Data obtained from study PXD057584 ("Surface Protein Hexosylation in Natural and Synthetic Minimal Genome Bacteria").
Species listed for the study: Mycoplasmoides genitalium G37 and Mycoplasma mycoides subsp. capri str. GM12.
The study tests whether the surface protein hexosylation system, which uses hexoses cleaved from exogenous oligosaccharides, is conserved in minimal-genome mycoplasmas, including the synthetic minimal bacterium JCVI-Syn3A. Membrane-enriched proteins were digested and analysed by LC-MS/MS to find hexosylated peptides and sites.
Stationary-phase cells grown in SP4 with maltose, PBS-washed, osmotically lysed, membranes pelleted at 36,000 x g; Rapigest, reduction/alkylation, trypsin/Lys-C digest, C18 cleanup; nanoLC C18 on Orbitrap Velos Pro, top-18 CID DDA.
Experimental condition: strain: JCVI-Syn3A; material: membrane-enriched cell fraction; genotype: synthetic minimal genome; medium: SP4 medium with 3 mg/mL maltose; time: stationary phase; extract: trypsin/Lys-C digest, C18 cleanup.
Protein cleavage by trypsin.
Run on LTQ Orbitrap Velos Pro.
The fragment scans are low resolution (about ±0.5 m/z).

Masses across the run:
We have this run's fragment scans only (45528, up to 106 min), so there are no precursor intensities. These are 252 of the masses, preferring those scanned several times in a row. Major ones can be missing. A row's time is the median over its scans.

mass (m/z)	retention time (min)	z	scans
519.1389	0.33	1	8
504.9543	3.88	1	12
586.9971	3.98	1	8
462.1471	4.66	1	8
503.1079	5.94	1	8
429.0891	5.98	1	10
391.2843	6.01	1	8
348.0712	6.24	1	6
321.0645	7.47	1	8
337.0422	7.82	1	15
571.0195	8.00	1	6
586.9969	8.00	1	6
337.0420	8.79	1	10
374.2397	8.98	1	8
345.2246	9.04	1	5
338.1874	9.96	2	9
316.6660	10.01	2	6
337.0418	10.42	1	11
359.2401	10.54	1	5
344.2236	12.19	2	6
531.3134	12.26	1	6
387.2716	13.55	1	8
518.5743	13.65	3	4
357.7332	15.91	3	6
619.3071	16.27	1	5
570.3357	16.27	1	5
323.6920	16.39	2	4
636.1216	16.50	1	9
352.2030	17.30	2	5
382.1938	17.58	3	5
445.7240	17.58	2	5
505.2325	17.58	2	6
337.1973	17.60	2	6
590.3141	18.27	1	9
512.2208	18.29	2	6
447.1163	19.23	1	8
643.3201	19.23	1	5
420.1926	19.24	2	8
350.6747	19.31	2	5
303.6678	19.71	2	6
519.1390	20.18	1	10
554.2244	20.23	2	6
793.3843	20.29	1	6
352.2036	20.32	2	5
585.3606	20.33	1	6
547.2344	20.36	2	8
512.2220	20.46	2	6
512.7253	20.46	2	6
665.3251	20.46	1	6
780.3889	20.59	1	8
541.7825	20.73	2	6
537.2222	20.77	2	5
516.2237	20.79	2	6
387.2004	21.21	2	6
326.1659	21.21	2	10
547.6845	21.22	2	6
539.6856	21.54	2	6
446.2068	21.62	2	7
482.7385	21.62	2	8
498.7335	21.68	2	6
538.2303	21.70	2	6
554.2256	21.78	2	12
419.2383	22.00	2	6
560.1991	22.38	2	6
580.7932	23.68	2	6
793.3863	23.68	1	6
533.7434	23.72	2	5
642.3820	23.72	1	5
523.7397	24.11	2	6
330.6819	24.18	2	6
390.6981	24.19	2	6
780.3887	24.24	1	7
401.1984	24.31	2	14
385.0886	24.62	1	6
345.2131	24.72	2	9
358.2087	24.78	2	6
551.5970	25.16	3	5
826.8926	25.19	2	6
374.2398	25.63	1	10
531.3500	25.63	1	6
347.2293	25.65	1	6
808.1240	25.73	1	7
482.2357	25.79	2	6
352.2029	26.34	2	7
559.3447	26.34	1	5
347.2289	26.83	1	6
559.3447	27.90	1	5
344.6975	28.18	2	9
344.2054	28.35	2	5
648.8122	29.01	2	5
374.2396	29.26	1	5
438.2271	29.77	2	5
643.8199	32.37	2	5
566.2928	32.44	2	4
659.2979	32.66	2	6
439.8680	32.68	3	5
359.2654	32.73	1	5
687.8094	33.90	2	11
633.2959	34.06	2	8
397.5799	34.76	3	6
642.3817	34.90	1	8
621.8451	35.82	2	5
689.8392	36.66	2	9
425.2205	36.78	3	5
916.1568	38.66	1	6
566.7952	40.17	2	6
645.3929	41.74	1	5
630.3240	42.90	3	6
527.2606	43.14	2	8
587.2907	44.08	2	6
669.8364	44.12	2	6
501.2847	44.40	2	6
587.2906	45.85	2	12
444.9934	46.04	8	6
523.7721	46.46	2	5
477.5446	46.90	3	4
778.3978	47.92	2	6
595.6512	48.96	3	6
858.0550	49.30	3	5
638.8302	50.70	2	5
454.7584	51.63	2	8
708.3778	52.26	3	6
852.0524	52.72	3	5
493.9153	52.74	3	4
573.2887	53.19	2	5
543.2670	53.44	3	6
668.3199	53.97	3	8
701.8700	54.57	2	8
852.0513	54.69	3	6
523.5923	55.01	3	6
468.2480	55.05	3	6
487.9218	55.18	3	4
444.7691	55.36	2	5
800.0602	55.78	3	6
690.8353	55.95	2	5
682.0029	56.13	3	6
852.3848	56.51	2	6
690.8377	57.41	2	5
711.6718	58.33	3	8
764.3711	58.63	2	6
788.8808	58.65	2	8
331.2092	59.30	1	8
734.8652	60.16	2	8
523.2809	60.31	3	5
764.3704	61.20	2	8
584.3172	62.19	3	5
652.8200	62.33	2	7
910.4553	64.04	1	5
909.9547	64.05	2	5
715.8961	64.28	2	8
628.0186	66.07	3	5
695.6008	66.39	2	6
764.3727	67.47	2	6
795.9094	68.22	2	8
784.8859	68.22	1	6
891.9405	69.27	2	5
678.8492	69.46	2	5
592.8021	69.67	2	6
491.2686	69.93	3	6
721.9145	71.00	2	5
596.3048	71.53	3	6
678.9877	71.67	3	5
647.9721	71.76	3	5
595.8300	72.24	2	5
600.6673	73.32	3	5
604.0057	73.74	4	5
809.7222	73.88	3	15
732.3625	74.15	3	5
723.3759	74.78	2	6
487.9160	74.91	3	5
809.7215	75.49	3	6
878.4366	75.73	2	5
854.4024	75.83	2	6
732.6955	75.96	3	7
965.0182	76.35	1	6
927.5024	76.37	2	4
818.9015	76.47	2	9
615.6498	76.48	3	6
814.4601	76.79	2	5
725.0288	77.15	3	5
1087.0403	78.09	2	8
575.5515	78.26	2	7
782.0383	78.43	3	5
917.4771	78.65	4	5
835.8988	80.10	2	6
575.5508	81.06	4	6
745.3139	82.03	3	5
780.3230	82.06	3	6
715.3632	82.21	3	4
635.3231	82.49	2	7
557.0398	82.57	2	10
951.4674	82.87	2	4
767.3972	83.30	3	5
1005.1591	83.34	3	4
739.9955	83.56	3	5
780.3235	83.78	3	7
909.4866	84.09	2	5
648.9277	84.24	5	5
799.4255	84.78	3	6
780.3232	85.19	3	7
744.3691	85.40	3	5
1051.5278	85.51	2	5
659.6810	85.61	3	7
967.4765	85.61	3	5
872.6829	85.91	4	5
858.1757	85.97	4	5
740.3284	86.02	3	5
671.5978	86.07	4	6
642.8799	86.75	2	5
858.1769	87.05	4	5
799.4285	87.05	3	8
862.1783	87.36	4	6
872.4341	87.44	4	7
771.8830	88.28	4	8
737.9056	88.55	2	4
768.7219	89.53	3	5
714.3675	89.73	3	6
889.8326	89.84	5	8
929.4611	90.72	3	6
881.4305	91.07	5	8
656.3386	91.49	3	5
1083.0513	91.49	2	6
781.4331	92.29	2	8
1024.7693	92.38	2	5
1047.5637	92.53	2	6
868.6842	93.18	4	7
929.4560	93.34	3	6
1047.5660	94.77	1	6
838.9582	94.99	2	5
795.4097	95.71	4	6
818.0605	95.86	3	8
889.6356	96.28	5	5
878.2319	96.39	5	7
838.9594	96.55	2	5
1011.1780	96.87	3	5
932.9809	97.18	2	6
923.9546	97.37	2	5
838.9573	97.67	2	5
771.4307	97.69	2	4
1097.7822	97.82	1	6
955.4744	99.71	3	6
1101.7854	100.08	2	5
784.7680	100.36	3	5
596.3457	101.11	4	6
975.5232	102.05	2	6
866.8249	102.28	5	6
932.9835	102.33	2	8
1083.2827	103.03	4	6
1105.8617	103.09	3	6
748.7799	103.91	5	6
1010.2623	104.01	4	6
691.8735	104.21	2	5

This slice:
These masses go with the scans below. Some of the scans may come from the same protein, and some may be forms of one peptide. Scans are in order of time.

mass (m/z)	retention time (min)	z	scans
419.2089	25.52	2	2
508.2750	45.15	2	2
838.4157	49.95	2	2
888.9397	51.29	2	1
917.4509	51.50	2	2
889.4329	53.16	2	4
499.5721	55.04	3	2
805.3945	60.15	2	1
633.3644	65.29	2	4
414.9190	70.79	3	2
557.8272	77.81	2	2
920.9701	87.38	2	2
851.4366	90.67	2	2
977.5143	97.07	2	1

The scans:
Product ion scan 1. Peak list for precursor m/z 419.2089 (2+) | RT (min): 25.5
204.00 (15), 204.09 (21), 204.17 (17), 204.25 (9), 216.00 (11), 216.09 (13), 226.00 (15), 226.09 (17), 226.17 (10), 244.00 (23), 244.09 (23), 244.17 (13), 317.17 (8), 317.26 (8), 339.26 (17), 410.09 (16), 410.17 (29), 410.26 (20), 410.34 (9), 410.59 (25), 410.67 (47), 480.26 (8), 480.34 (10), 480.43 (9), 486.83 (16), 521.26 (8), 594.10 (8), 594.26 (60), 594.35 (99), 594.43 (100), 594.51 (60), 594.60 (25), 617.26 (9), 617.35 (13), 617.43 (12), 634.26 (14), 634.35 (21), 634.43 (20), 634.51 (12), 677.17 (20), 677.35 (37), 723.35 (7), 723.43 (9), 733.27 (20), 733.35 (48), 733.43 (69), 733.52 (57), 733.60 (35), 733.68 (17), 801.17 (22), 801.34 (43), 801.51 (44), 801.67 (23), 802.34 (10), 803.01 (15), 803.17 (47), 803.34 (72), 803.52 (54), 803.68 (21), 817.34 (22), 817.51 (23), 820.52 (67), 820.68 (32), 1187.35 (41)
Peaks accounted for: 204.09 is y2; 317.26 is y3; 480.34 is y4; 594.43 is y5; 723.43 is y6; 244.09 is b2; 521.26 is b4; 634.35 is b5; 226.09 is b2-H2O; 617.35 is b5-NH3; 216.09 is a2; 410.17 is parent-H2O 2+
Putative peptide: NENYIGK (very likely)
Source protein: Large ribosomal subunit protein bL33 (rpmG, A0AAE2EJD5, Mycoplasma mycoides)

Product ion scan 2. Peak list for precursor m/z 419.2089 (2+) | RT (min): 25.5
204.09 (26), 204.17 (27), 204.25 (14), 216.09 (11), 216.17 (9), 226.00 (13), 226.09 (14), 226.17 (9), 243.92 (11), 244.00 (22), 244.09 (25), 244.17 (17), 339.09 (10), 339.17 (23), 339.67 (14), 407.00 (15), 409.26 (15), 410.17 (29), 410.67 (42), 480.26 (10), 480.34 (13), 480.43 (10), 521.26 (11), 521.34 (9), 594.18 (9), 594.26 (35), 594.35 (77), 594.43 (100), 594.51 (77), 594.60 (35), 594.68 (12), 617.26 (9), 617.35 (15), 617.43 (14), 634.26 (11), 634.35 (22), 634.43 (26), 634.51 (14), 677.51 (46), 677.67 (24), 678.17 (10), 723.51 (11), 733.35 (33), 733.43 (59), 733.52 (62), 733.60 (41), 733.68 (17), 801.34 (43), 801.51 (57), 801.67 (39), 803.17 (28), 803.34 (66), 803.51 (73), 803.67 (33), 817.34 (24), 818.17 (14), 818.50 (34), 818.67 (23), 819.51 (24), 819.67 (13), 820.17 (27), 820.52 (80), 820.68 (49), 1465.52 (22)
The same precursor as scan 1 and at about the same time. Shared peaks include scan 1's b2, b4, b5, y2, y4, y5 and y6.
Peaks accounted for: 204.17 is y2; 480.34 is y4; 594.43 is y5; 723.51 is y6; 244.09 is b2; 521.26 is b4; 634.43 is b5; 226.09 is b2-H2O; 617.35 is b5-NH3; 216.09 is a2; 410.67 is parent-H2O 2+
Putative peptide: NENYIGK (very likely)
Source protein: Large ribosomal subunit protein bL33 (rpmG, A0AAE2EJD5, Mycoplasma mycoides)

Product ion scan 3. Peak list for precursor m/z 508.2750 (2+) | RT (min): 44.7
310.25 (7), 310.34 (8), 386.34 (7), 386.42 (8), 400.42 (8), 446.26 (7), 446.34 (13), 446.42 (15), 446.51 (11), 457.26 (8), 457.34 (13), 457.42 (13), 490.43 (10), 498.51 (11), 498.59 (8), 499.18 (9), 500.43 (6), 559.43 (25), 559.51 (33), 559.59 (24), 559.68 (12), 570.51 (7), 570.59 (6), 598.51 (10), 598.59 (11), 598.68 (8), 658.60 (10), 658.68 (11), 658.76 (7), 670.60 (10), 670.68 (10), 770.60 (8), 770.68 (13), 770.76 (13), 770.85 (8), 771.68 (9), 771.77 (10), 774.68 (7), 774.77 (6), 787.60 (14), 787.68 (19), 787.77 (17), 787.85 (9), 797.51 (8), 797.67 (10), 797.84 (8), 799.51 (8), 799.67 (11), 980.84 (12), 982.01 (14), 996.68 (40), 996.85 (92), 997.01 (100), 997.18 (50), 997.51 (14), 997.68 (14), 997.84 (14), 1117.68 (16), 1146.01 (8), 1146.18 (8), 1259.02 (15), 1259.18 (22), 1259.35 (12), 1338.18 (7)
Peaks accounted for: 446.42 is y4; 559.51 is y5; 658.68 is y6; 787.68 is y7; 457.34 is b4; 570.51 is b5; 770.60 is b7
Putative peptide: IDEVIEAAR (likely)
Source protein: FMN-dependent NADH:quinone oxidoreductase (azoR, Q6MUK2, Mycoplasma mycoides), if the peptide is right

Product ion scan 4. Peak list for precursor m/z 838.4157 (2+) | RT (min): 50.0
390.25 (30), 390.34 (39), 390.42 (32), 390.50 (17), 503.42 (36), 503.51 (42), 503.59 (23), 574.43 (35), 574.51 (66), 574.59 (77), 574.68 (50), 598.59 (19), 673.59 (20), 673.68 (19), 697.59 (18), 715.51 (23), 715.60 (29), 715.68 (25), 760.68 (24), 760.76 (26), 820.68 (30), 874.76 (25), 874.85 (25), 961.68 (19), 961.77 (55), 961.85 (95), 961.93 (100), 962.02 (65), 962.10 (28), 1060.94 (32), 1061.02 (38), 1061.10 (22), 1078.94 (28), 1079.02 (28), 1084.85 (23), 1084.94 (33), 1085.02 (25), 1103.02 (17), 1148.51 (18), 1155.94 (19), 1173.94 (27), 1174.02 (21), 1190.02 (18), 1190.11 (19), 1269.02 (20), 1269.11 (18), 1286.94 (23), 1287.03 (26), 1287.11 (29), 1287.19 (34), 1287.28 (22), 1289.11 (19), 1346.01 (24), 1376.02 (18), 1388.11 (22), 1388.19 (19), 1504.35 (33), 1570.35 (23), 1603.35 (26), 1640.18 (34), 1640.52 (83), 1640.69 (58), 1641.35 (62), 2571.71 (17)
Peaks accounted for: 390.34 is y3; 503.51 is y4; 574.59 is y5; 673.59 is y6; 760.76 is y7; 874.76 is y8; 961.93 is y9; 1061.02 is y10; 1190.11 is y11; 1376.02 is y13; 715.60 is b7; 1173.94 is b12; 1286.94 is b13; 1388.11 is b14; 598.59 is b6-H2O; 697.59 is b7-H2O; 1084.85 is b11-H2O; 1155.94 is b12-H2O; 1269.02 is b13-H2O
Putative peptide: TAQADEVSNSVALTNR (near certain)
Source protein: FMN-dependent NADH:quinone oxidoreductase (azoR, Q6MUK2, Mycoplasma mycoides)

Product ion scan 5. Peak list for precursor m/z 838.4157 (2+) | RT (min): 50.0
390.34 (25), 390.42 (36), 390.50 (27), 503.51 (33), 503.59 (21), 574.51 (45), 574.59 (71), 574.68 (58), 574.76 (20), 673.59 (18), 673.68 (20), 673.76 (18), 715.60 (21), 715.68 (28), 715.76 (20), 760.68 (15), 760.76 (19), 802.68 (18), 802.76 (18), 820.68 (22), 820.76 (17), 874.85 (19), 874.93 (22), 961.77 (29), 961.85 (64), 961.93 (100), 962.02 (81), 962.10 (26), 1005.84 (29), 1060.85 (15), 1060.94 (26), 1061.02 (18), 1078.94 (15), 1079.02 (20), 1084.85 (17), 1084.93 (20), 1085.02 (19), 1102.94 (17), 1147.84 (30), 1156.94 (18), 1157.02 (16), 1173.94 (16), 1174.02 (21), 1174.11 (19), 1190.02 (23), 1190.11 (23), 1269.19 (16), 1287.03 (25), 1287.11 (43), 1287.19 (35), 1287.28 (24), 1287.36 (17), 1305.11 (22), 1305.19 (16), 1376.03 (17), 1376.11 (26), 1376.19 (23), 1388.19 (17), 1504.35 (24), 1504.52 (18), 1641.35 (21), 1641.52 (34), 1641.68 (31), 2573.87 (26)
Same precursor as scan 4 and at about the same time. Recurring here: scan 4's y5, y6, y7, y8, y9, y10, y11 and y13.
Peaks accounted for: 390.42 is y3; 503.51 is y4; 574.59 is y5; 673.68 is y6; 760.76 is y7; 874.93 is y8; 961.93 is y9; 1060.94 is y10; 1190.02 is y11; 1305.11 is y12; 1376.11 is y13; 715.68 is b7; 802.76 is b8; 1102.94 is b11; 1174.02 is b12; 1287.11 is b13; 1084.93 is b11-H2O; 1156.94 is b12-NH3
Putative peptide: TAQADEVSNSVALTNR (near certain)
Source protein: FMN-dependent NADH:quinone oxidoreductase (azoR, Q6MUK2, Mycoplasma mycoides)

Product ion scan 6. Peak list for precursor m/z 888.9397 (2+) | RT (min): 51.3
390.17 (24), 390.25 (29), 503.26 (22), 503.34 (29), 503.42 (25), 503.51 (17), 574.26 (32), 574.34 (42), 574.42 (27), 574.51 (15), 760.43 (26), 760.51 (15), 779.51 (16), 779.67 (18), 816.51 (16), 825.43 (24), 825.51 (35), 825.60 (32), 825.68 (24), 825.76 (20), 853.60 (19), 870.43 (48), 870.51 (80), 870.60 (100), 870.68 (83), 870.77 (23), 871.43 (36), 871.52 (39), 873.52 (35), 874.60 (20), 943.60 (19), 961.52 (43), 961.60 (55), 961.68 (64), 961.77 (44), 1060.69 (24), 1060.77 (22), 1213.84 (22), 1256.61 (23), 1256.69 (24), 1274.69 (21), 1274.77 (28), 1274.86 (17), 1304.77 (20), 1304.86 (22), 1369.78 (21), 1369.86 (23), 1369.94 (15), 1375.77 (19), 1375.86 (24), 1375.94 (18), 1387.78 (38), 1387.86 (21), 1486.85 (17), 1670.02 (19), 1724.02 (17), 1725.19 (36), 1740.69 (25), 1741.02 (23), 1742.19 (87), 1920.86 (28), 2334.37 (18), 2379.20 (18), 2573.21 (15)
Relative to scan 4, this peptide measures about 101.05 Da heavier. The peaks in common include that scan's y3, y4, y5, y7, y9, y10 and y13. Shifted by that mass: that scan's b7 to 816.51 (b8 here), b12 to 1274.77 (b13 here), b13 to 1387.78 (b14 here).
Peaks accounted for: 390.25 is y3; 503.34 is y4; 574.34 is y5; 760.43 is y7; 961.68 is y9; 1060.69 is y10; 1304.86 is y12; 1375.86 is y13; 816.51 is b8; 1274.77 is b13; 1387.78 is b14; 943.60 is y9-H2O; 1486.85 is y14-NH3; 1256.69 is b13-H2O; 1369.86 is b14-H2O
Putative peptide: TTAQADEVSNSVALTNR (near certain)
Source protein: FMN-dependent NADH:quinone oxidoreductase (azoR, Q6MUK2, Mycoplasma mycoides)

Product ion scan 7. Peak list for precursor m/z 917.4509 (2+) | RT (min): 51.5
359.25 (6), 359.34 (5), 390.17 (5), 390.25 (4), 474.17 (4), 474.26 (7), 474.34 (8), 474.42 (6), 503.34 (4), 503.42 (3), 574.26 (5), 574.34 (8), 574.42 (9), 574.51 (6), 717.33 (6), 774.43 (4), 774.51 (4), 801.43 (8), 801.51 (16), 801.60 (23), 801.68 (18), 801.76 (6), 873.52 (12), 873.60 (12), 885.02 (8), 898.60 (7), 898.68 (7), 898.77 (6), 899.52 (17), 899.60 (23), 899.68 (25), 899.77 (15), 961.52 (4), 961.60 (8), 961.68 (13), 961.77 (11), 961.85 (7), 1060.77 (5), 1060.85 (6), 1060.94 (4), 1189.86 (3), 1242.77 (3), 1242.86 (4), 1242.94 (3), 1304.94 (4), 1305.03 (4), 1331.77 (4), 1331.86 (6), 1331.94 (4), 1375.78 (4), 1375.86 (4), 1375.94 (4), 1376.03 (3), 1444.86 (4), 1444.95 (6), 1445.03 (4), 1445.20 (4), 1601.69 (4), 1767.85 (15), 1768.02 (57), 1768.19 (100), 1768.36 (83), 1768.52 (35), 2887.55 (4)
Peaks accounted for: 390.17 is y3; 503.34 is y4; 574.42 is y5; 961.68 is y9; 1060.85 is y10; 1189.86 is y11; 1304.94 is y12; 1375.78 is y13; 774.43 is b7; 873.52 is b8; 1331.86 is b13; 1444.95 is b14; 1242.86 is b12-H2O
Putative peptide: [+57.0215]-TTAQADEVSNSVALTNR (toss-up)
Source protein: FMN-dependent NADH:quinone oxidoreductase (azoR, Q6MUK2, Mycoplasma mycoides), if the peptide is right

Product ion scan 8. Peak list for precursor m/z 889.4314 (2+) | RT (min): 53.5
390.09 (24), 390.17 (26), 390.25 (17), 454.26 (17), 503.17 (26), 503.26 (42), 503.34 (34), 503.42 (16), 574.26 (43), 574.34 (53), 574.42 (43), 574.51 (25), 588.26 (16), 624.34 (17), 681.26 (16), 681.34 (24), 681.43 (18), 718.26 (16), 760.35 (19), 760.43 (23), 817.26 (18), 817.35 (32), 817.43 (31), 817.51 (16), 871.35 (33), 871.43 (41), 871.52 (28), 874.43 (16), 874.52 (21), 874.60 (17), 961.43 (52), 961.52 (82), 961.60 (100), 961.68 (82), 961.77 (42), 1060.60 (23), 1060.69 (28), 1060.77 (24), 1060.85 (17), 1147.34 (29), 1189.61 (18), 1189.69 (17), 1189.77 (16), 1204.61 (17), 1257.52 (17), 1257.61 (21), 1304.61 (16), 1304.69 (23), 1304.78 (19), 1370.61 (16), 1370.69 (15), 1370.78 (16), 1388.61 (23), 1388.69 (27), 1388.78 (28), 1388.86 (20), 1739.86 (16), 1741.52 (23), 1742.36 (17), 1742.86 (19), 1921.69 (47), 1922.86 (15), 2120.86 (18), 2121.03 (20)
Against scan 6, this peptide measures about 0.98 Da heavier. Shared peaks include that scan's y3, y4, y5, y7, y9, y10 and y12.
Peaks accounted for: 390.17 is y3; 503.26 is y4; 574.34 is y5; 760.43 is y7; 874.52 is y8; 961.60 is y9; 1060.69 is y10; 1189.61 is y11; 1304.69 is y12; 718.26 is b7; 817.35 is b8; 1204.61 is b12; 1388.78 is b14; 1257.61 is b13-H2O; 1370.61 is b14-H2O
Putative peptide: TTAQ[+0.9840]ADEVSNSVALTNR (very likely)
Source protein: FMN-dependent NADH:quinone oxidoreductase (azoR, Q6MUK2, Mycoplasma mycoides)

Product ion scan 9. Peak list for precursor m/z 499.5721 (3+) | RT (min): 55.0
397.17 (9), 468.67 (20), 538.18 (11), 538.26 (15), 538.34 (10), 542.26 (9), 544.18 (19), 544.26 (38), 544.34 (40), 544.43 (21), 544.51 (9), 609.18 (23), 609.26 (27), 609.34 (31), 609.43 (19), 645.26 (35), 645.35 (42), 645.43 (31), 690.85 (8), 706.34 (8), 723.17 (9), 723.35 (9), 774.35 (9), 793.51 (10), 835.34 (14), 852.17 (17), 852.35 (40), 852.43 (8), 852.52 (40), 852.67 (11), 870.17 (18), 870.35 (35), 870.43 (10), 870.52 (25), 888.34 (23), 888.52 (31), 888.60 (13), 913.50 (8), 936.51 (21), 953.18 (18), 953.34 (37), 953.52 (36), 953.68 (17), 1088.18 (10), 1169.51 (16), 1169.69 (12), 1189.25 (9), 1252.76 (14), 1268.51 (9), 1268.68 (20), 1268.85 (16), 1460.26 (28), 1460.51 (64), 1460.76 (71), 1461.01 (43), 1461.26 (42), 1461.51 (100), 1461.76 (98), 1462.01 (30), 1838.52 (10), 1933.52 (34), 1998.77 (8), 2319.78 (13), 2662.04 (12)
Peaks accounted for: 397.17 is y3; 544.34 is y4; 645.35 is y5; 774.35 is y6; 888.52 is y7; 690.85 is y12 2+; 538.26 is b5; 609.34 is b6; 723.17 is b7; 852.52 is b8; 953.34 is b9; 870.43 is y7-H2O; 706.34 is b7-NH3; 835.34 is b8-NH3; 1169.51 is b11-H2O; 468.67 is b9-NH3 2+ or b9-H2O 2+
Putative peptide: DHVSVANETFSYK (near certain)
Source protein: FMN-dependent NADH:quinone oxidoreductase (azoR, Q6MUK2, Mycoplasma mycoides)

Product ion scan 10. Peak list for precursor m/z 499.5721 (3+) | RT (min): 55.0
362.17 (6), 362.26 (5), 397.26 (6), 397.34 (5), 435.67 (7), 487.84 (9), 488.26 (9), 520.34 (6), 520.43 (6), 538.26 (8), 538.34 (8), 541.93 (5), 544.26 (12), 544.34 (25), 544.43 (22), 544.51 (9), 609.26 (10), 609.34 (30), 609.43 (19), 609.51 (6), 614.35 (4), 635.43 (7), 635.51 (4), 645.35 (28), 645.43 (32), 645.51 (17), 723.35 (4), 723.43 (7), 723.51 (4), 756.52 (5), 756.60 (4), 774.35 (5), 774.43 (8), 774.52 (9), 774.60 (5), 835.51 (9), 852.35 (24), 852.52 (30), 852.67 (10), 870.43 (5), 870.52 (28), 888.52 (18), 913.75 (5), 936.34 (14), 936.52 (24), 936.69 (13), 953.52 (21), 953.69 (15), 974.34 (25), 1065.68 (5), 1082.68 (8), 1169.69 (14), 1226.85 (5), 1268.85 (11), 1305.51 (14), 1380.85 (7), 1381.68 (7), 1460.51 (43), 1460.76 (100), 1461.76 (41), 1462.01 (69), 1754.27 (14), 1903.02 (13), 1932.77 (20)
The same precursor as scan 9 and at about the same time. Recurring here: that scan's b7, b8, b9, y3, y4, y5, y6 and y7.
Peaks accounted for: 397.26 is y3; 544.34 is y4; 645.43 is y5; 774.52 is y6; 888.52 is y7; 538.34 is b5; 609.34 is b6; 723.43 is b7; 362.17 is b7 2+; 852.52 is b8; 953.52 is b9; 756.52 is y6-H2O; 870.52 is y7-H2O; 520.43 is b5-H2O; 835.51 is b8-NH3; 936.52 is b9-NH3; 1082.68 is b10-H2O; 541.93 is b10-H2O 2+; 1169.69 is b11-H2O
Putative peptide: DHVSVANETFSYK (near certain)
Source protein: FMN-dependent NADH:quinone oxidoreductase (azoR, Q6MUK2, Mycoplasma mycoides)

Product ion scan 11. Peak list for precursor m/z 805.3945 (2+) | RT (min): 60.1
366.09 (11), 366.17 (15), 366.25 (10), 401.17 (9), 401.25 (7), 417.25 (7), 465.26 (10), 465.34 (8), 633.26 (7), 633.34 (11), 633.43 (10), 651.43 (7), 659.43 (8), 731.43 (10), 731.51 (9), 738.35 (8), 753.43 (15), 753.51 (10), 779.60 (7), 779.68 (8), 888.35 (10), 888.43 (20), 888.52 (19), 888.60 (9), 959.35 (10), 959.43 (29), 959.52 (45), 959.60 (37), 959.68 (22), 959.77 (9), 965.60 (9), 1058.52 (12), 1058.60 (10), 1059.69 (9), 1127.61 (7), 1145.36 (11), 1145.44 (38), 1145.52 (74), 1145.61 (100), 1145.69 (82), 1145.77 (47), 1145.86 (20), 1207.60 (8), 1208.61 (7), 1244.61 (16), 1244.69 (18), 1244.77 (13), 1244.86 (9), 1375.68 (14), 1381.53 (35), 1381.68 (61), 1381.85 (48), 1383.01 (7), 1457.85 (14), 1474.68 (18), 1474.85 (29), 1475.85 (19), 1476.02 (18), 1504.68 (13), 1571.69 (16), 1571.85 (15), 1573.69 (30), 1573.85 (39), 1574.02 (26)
Compared with scan 9, the neutral mass is about 113.08 Da heavier. Shared peaks include scan 9's y7. Shifted by that mass: scan 9's b5 to 651.43 (b6 here), b8 to 965.60 (b9 here).
Peaks accounted for: 888.43 is y7; 959.52 is y8; 1058.52 is y9; 1145.61 is y10; 1244.69 is y11; 1381.68 is y12; 366.17 is b3; 465.26 is b4; 651.43 is b6; 965.60 is b9; 1127.61 is y10-H2O; 633.34 is b6-H2O
Putative peptide: IDHVSVANETFSYK (near certain)
Source protein: FMN-dependent NADH:quinone oxidoreductase (azoR, Q6MUK2, Mycoplasma mycoides)

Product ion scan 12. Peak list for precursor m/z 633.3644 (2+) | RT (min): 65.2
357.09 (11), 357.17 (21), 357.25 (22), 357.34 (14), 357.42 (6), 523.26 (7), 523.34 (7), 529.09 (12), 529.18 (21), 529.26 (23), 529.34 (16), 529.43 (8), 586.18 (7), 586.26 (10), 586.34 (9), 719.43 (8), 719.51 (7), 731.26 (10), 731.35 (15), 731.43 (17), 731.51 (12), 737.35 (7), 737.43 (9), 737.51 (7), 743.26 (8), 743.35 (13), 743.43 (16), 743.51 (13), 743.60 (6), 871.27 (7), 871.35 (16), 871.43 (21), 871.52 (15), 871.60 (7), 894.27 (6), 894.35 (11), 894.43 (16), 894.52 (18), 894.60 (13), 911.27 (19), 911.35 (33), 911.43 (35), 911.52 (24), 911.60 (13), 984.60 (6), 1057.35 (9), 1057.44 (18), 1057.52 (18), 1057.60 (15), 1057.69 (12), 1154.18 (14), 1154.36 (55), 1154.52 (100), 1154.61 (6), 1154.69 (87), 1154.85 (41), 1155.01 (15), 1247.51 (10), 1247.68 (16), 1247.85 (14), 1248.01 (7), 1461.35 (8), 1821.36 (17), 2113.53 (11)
Peaks accounted for: 529.26 is y4; 743.43 is y6; 871.43 is y7; 984.60 is y8; 523.34 is b5; 737.43 is b7; 719.43 is b7-H2O
Putative peptide: APLLQLTPEQR (likely)
Source protein: FMN-dependent NADH:quinone oxidoreductase (azoR, Q6MUK2, Mycoplasma mycoides), if the peptide is right

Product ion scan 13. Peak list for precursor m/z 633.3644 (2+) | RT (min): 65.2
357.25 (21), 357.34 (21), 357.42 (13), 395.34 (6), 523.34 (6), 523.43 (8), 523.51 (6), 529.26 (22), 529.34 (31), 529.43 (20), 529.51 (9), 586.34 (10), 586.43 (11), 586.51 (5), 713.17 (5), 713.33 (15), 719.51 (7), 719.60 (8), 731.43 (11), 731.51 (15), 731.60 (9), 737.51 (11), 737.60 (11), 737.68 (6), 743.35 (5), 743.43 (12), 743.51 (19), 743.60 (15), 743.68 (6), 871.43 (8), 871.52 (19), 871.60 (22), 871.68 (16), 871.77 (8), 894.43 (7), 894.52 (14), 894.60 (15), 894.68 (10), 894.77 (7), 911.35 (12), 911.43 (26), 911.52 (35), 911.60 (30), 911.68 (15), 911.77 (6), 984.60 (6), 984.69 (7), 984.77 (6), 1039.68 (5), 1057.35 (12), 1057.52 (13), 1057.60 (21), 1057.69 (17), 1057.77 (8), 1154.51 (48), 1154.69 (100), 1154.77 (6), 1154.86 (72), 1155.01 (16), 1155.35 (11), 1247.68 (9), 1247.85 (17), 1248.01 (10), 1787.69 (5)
Peaks accounted for: 529.34 is y4; 743.51 is y6; 871.60 is y7; 984.69 is y8; 395.34 is b4; 523.43 is b5; 737.60 is b7; 719.60 is b7-H2O
Putative peptide: APLLQLTPEQR (likely)
Source protein: FMN-dependent NADH:quinone oxidoreductase (azoR, Q6MUK2, Mycoplasma mycoides), if the peptide is right

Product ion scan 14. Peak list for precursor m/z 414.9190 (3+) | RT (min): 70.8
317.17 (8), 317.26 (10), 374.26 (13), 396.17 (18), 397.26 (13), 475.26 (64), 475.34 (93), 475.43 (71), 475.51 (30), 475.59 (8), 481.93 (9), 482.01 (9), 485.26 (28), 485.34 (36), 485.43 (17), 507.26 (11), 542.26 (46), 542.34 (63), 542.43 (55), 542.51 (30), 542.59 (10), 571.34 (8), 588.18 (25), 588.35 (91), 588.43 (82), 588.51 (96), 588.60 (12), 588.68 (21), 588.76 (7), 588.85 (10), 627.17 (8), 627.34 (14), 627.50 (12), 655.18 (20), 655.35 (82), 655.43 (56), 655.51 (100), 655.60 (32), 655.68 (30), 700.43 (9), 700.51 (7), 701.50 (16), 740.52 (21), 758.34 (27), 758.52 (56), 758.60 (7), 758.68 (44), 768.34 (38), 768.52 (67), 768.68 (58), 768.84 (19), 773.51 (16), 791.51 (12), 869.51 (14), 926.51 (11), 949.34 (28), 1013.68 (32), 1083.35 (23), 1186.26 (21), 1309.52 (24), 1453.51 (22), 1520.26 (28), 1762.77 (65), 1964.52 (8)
Peaks accounted for: 374.26 is y3; 475.34 is y4; 588.51 is y5; 701.50 is y6; 758.52 is y7; 485.34 is b5; 542.34 is b6; 655.51 is b7; 768.52 is b8; 869.51 is b9; 571.34 is y5-NH3; 740.52 is y7-H2O or a8
Putative peptide: KGDAIGLITNLK (very likely)
Source protein: a variant or close relative of FMN-dependent NADH:quinone oxidoreductase (azoR, Q6MUK2, Mycoplasma mycoides)

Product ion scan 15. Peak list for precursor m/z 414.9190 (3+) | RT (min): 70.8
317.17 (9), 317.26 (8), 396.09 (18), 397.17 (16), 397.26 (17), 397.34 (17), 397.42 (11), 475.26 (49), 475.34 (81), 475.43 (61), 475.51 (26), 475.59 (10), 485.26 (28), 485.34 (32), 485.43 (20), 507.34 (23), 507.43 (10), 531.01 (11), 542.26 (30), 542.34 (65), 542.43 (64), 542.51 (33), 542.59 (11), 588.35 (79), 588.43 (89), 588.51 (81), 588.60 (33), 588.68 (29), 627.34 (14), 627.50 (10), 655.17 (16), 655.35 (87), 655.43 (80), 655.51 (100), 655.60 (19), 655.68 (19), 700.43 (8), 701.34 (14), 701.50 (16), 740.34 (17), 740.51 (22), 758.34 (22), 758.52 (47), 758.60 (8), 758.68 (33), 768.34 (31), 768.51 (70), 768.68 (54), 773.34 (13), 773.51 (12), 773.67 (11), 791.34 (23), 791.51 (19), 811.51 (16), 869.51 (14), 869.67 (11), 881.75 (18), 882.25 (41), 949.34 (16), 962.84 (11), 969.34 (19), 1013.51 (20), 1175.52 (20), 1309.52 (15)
Same precursor as scan 14 and at about the same time. Recurring here: scan 14's b6, b7, b8, b9, y4, y5, y6 and y7.
Peaks accounted for: 475.34 is y4; 588.43 is y5; 701.50 is y6; 758.52 is y7; 485.34 is b5; 542.34 is b6; 655.51 is b7; 768.51 is b8; 869.51 is b9
Putative peptide: KGDAIGLITNLK (very likely)
Source protein: a variant or close relative of FMN-dependent NADH:quinone oxidoreductase (azoR, Q6MUK2, Mycoplasma mycoides)

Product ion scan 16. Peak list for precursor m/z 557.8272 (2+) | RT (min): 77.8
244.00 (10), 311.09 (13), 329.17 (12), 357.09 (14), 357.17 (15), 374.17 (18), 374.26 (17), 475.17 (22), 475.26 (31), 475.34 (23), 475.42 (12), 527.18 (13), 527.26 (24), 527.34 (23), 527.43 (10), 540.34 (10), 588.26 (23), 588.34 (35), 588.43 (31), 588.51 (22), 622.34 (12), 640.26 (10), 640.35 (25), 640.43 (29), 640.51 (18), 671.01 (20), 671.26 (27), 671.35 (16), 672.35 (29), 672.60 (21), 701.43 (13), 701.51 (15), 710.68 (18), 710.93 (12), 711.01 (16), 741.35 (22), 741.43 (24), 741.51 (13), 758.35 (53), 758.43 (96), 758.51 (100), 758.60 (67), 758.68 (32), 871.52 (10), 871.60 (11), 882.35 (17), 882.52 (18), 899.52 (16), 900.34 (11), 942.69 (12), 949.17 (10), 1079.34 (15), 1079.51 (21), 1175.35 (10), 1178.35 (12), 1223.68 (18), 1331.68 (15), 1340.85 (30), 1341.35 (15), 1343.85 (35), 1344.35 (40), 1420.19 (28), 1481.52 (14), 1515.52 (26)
Against scan 14, this peptide measures about 128.10 Da lighter. Shared peaks include that scan's y3, y4, y5, y6 and y7. Moved by the same mass: that scan's b5 to 357.17 (b4 here), b7 to 527.26 (b6 here), b8 to 640.43 (b7 here), b9 to 741.43 (b8 here).
Peaks accounted for: 374.17 is y3; 475.26 is y4; 588.34 is y5; 701.51 is y6; 758.51 is y7; 871.60 is y8; 942.69 is y9; 244.00 is b3; 357.17 is b4; 527.26 is b6; 640.43 is b7; 741.43 is b8; 622.34 is b7-H2O; 329.17 is a4
Putative peptide: GDAIGLITNLK (near certain)
Source protein: a variant or close relative of FMN-dependent NADH:quinone oxidoreductase (azoR, Q6MUK2, Mycoplasma mycoides)

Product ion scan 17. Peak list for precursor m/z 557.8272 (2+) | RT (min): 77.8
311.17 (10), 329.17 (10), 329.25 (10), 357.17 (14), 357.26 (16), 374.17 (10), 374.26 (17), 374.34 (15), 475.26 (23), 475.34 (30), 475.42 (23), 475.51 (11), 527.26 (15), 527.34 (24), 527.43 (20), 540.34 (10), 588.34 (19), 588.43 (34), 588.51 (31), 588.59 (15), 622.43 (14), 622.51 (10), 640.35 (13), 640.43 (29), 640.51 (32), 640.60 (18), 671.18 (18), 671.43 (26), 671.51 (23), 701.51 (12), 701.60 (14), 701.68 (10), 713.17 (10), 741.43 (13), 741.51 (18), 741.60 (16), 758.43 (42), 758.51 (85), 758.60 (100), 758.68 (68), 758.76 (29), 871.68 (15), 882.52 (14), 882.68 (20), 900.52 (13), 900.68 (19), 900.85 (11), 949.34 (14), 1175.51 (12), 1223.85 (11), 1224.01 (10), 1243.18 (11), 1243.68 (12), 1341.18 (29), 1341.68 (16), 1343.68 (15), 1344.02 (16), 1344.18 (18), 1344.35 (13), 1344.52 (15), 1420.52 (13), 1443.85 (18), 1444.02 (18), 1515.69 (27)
The same precursor as scan 16 and at about the same time. The peaks in common include that scan's b7, b8, y3, y4, y5, y6, y7 and y8.
Peaks accounted for: 374.26 is y3; 475.34 is y4; 588.43 is y5; 701.60 is y6; 758.60 is y7; 871.68 is y8; 357.26 is b4; 527.34 is b6; 640.51 is b7; 741.51 is b8; 622.43 is b7-H2O; 329.25 is a4
Putative peptide: GDAIGLITNLK (very likely)
Source protein: a variant or close relative of FMN-dependent NADH:quinone oxidoreductase (azoR, Q6MUK2, Mycoplasma mycoides)

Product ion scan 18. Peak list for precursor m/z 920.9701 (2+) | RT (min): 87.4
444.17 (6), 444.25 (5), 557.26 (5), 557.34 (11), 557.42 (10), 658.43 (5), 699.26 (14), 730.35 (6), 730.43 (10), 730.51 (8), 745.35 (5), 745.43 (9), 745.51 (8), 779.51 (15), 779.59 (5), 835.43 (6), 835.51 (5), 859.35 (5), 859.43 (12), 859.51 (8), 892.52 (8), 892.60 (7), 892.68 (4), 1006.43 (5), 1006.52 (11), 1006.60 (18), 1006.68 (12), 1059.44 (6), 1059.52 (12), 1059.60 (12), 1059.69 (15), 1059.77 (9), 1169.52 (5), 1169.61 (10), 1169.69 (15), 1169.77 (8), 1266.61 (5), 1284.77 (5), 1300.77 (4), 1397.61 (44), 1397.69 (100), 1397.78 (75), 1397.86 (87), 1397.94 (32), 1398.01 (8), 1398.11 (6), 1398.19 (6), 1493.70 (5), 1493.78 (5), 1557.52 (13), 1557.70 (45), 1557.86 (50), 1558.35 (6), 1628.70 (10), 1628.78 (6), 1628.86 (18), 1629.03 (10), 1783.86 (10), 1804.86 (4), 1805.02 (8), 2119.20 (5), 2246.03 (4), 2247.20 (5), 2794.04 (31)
Peaks accounted for: 557.34 is y5; 658.43 is y6; 745.43 is y7; 892.52 is y8; 1006.60 is y9; 1169.69 is y10; 1300.77 is y11; 1397.69 is y12; 699.26 is y12 2+; 1557.86 is y13; 779.51 is y13 2+; 1628.86 is y14; 444.17 is b4; 835.43 is b7; 1284.77 is b11; 1266.61 is b11-H2O
Putative peptide: VIAC[+57.0215]PMYNFSTPVTLK (near certain)
Source protein: FMN-dependent NADH:quinone oxidoreductase (azoR, Q6MUK2, Mycoplasma mycoides)

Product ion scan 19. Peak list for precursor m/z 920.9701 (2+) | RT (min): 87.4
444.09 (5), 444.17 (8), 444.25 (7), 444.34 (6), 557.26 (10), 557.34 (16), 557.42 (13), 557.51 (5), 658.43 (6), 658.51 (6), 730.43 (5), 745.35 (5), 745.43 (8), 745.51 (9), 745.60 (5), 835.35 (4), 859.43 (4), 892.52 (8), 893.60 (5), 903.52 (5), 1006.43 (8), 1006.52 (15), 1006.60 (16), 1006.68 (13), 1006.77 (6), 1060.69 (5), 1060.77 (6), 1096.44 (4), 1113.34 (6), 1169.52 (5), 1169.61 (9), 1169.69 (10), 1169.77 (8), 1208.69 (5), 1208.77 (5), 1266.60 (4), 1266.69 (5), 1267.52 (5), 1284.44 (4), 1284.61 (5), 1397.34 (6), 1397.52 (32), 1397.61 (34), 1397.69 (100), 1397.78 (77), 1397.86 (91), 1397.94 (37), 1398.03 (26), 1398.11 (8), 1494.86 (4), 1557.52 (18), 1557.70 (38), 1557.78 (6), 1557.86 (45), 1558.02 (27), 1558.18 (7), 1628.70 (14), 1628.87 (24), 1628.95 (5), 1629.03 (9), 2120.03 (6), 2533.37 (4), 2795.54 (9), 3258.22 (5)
The same precursor as scan 18 and at about the same time. Recurring here: that scan's y6, y7, y8, y9, y10, y12, y13 and y14.
Peaks accounted for: 557.34 is y5; 658.43 is y6; 745.51 is y7; 892.52 is y8; 1006.60 is y9; 1169.69 is y10; 1397.69 is y12; 1557.86 is y13; 1628.87 is y14; 444.17 is b4; 835.35 is b7; 1096.44 is b9; 1284.61 is b11; 1266.69 is b11-H2O; 893.60 is y8 13C
Putative peptide: VIAC[+57.0215]PMYNFSTPVTLK (near certain)
Source protein: FMN-dependent NADH:quinone oxidoreductase (azoR, Q6MUK2, Mycoplasma mycoides)

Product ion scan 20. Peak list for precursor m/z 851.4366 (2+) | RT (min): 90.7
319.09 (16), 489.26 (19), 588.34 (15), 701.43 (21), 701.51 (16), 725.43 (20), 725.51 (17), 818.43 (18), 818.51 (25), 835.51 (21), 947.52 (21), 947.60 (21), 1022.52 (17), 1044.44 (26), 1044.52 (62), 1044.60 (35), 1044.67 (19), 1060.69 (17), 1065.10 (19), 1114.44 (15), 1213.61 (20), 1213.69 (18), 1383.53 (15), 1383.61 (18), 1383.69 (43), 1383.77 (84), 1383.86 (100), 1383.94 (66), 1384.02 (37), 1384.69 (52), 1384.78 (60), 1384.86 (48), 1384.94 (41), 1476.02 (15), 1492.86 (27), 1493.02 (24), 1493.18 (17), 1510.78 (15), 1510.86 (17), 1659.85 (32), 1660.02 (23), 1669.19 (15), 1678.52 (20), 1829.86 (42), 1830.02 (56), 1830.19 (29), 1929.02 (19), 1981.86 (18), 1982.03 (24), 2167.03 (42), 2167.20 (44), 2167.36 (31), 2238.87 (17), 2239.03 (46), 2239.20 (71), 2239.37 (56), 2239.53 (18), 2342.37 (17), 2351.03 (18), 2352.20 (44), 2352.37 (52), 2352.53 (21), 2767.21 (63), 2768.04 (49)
Peaks accounted for: -
Putative peptide: no confident match

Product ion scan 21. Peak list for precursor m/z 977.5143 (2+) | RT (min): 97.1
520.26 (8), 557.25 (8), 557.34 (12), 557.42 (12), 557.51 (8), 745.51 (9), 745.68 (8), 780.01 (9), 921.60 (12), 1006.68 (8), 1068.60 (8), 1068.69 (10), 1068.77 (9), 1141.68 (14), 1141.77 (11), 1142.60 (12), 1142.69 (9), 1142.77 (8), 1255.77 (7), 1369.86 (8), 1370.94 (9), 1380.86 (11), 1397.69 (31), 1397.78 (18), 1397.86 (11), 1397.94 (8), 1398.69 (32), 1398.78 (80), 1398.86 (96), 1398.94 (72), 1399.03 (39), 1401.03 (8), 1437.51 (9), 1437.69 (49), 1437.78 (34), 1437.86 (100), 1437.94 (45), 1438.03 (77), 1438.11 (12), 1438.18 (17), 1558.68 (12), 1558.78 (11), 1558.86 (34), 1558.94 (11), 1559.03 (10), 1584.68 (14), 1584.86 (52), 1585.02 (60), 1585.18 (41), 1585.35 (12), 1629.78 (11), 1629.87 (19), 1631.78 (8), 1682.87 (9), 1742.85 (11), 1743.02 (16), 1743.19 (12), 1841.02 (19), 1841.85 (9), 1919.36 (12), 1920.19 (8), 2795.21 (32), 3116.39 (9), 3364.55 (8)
Compared with scan 18, the neutral mass is about 113.09 Da heavier. Shared peaks include that scan's y7, y9 and y12.
Peaks accounted for: 745.51 is y7; 1006.68 is y9; 1397.78 is y12; 1841.02 is y16; 1369.86 is a12; 557.34 is b5 or y5; 1841.85 is y16 13C
Putative peptide: LVIAC[+57.0215]PMYNFSTPVTLK (very likely)
Source protein: FMN-dependent NADH:quinone oxidoreductase (azoR, Q6MUK2, Mycoplasma mycoides)

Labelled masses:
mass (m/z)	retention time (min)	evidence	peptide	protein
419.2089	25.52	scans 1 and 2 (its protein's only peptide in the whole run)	NENYIGK	rpmG (rests on one peptide)
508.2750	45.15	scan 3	IDEVIEAAR (uncertain)	azoR, if the peptide is right
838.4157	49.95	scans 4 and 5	TAQADEVSNSVALTNR	azoR
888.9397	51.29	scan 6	TTAQADEVSNSVALTNR	azoR
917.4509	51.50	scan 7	[+57.0215]-TTAQADEVSNSVALTNR (only a guess)	azoR, if the peptide is right
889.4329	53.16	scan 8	TTAQ[+0.9840]ADEVSNSVALTNR	azoR
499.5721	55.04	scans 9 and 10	DHVSVANETFSYK	azoR
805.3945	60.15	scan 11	IDHVSVANETFSYK	azoR
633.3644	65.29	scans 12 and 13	APLLQLTPEQR (uncertain)	azoR, if the peptide is right
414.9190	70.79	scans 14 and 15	KGDAIGLITNLK	a variant or close relative of azoR
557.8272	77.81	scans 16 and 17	GDAIGLITNLK	a variant or close relative of azoR
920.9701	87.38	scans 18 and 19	VIAC[+57.0215]PMYNFSTPVTLK	azoR
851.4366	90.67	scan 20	unknown	-
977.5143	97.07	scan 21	LVIAC[+57.0215]PMYNFSTPVTLK	azoR

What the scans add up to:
- Scans 4, 5, 6, 8, 9, 10, 11, 14, 15, 16, 17, 18, 19 and 21: 8 peptides of FMN-dependent NADH:quinone oxidoreductase (azoR, Q6MUK2, Mycoplasma mycoides) or of its close relatives. Scans 3, 7, 12 and 13 may belong here too.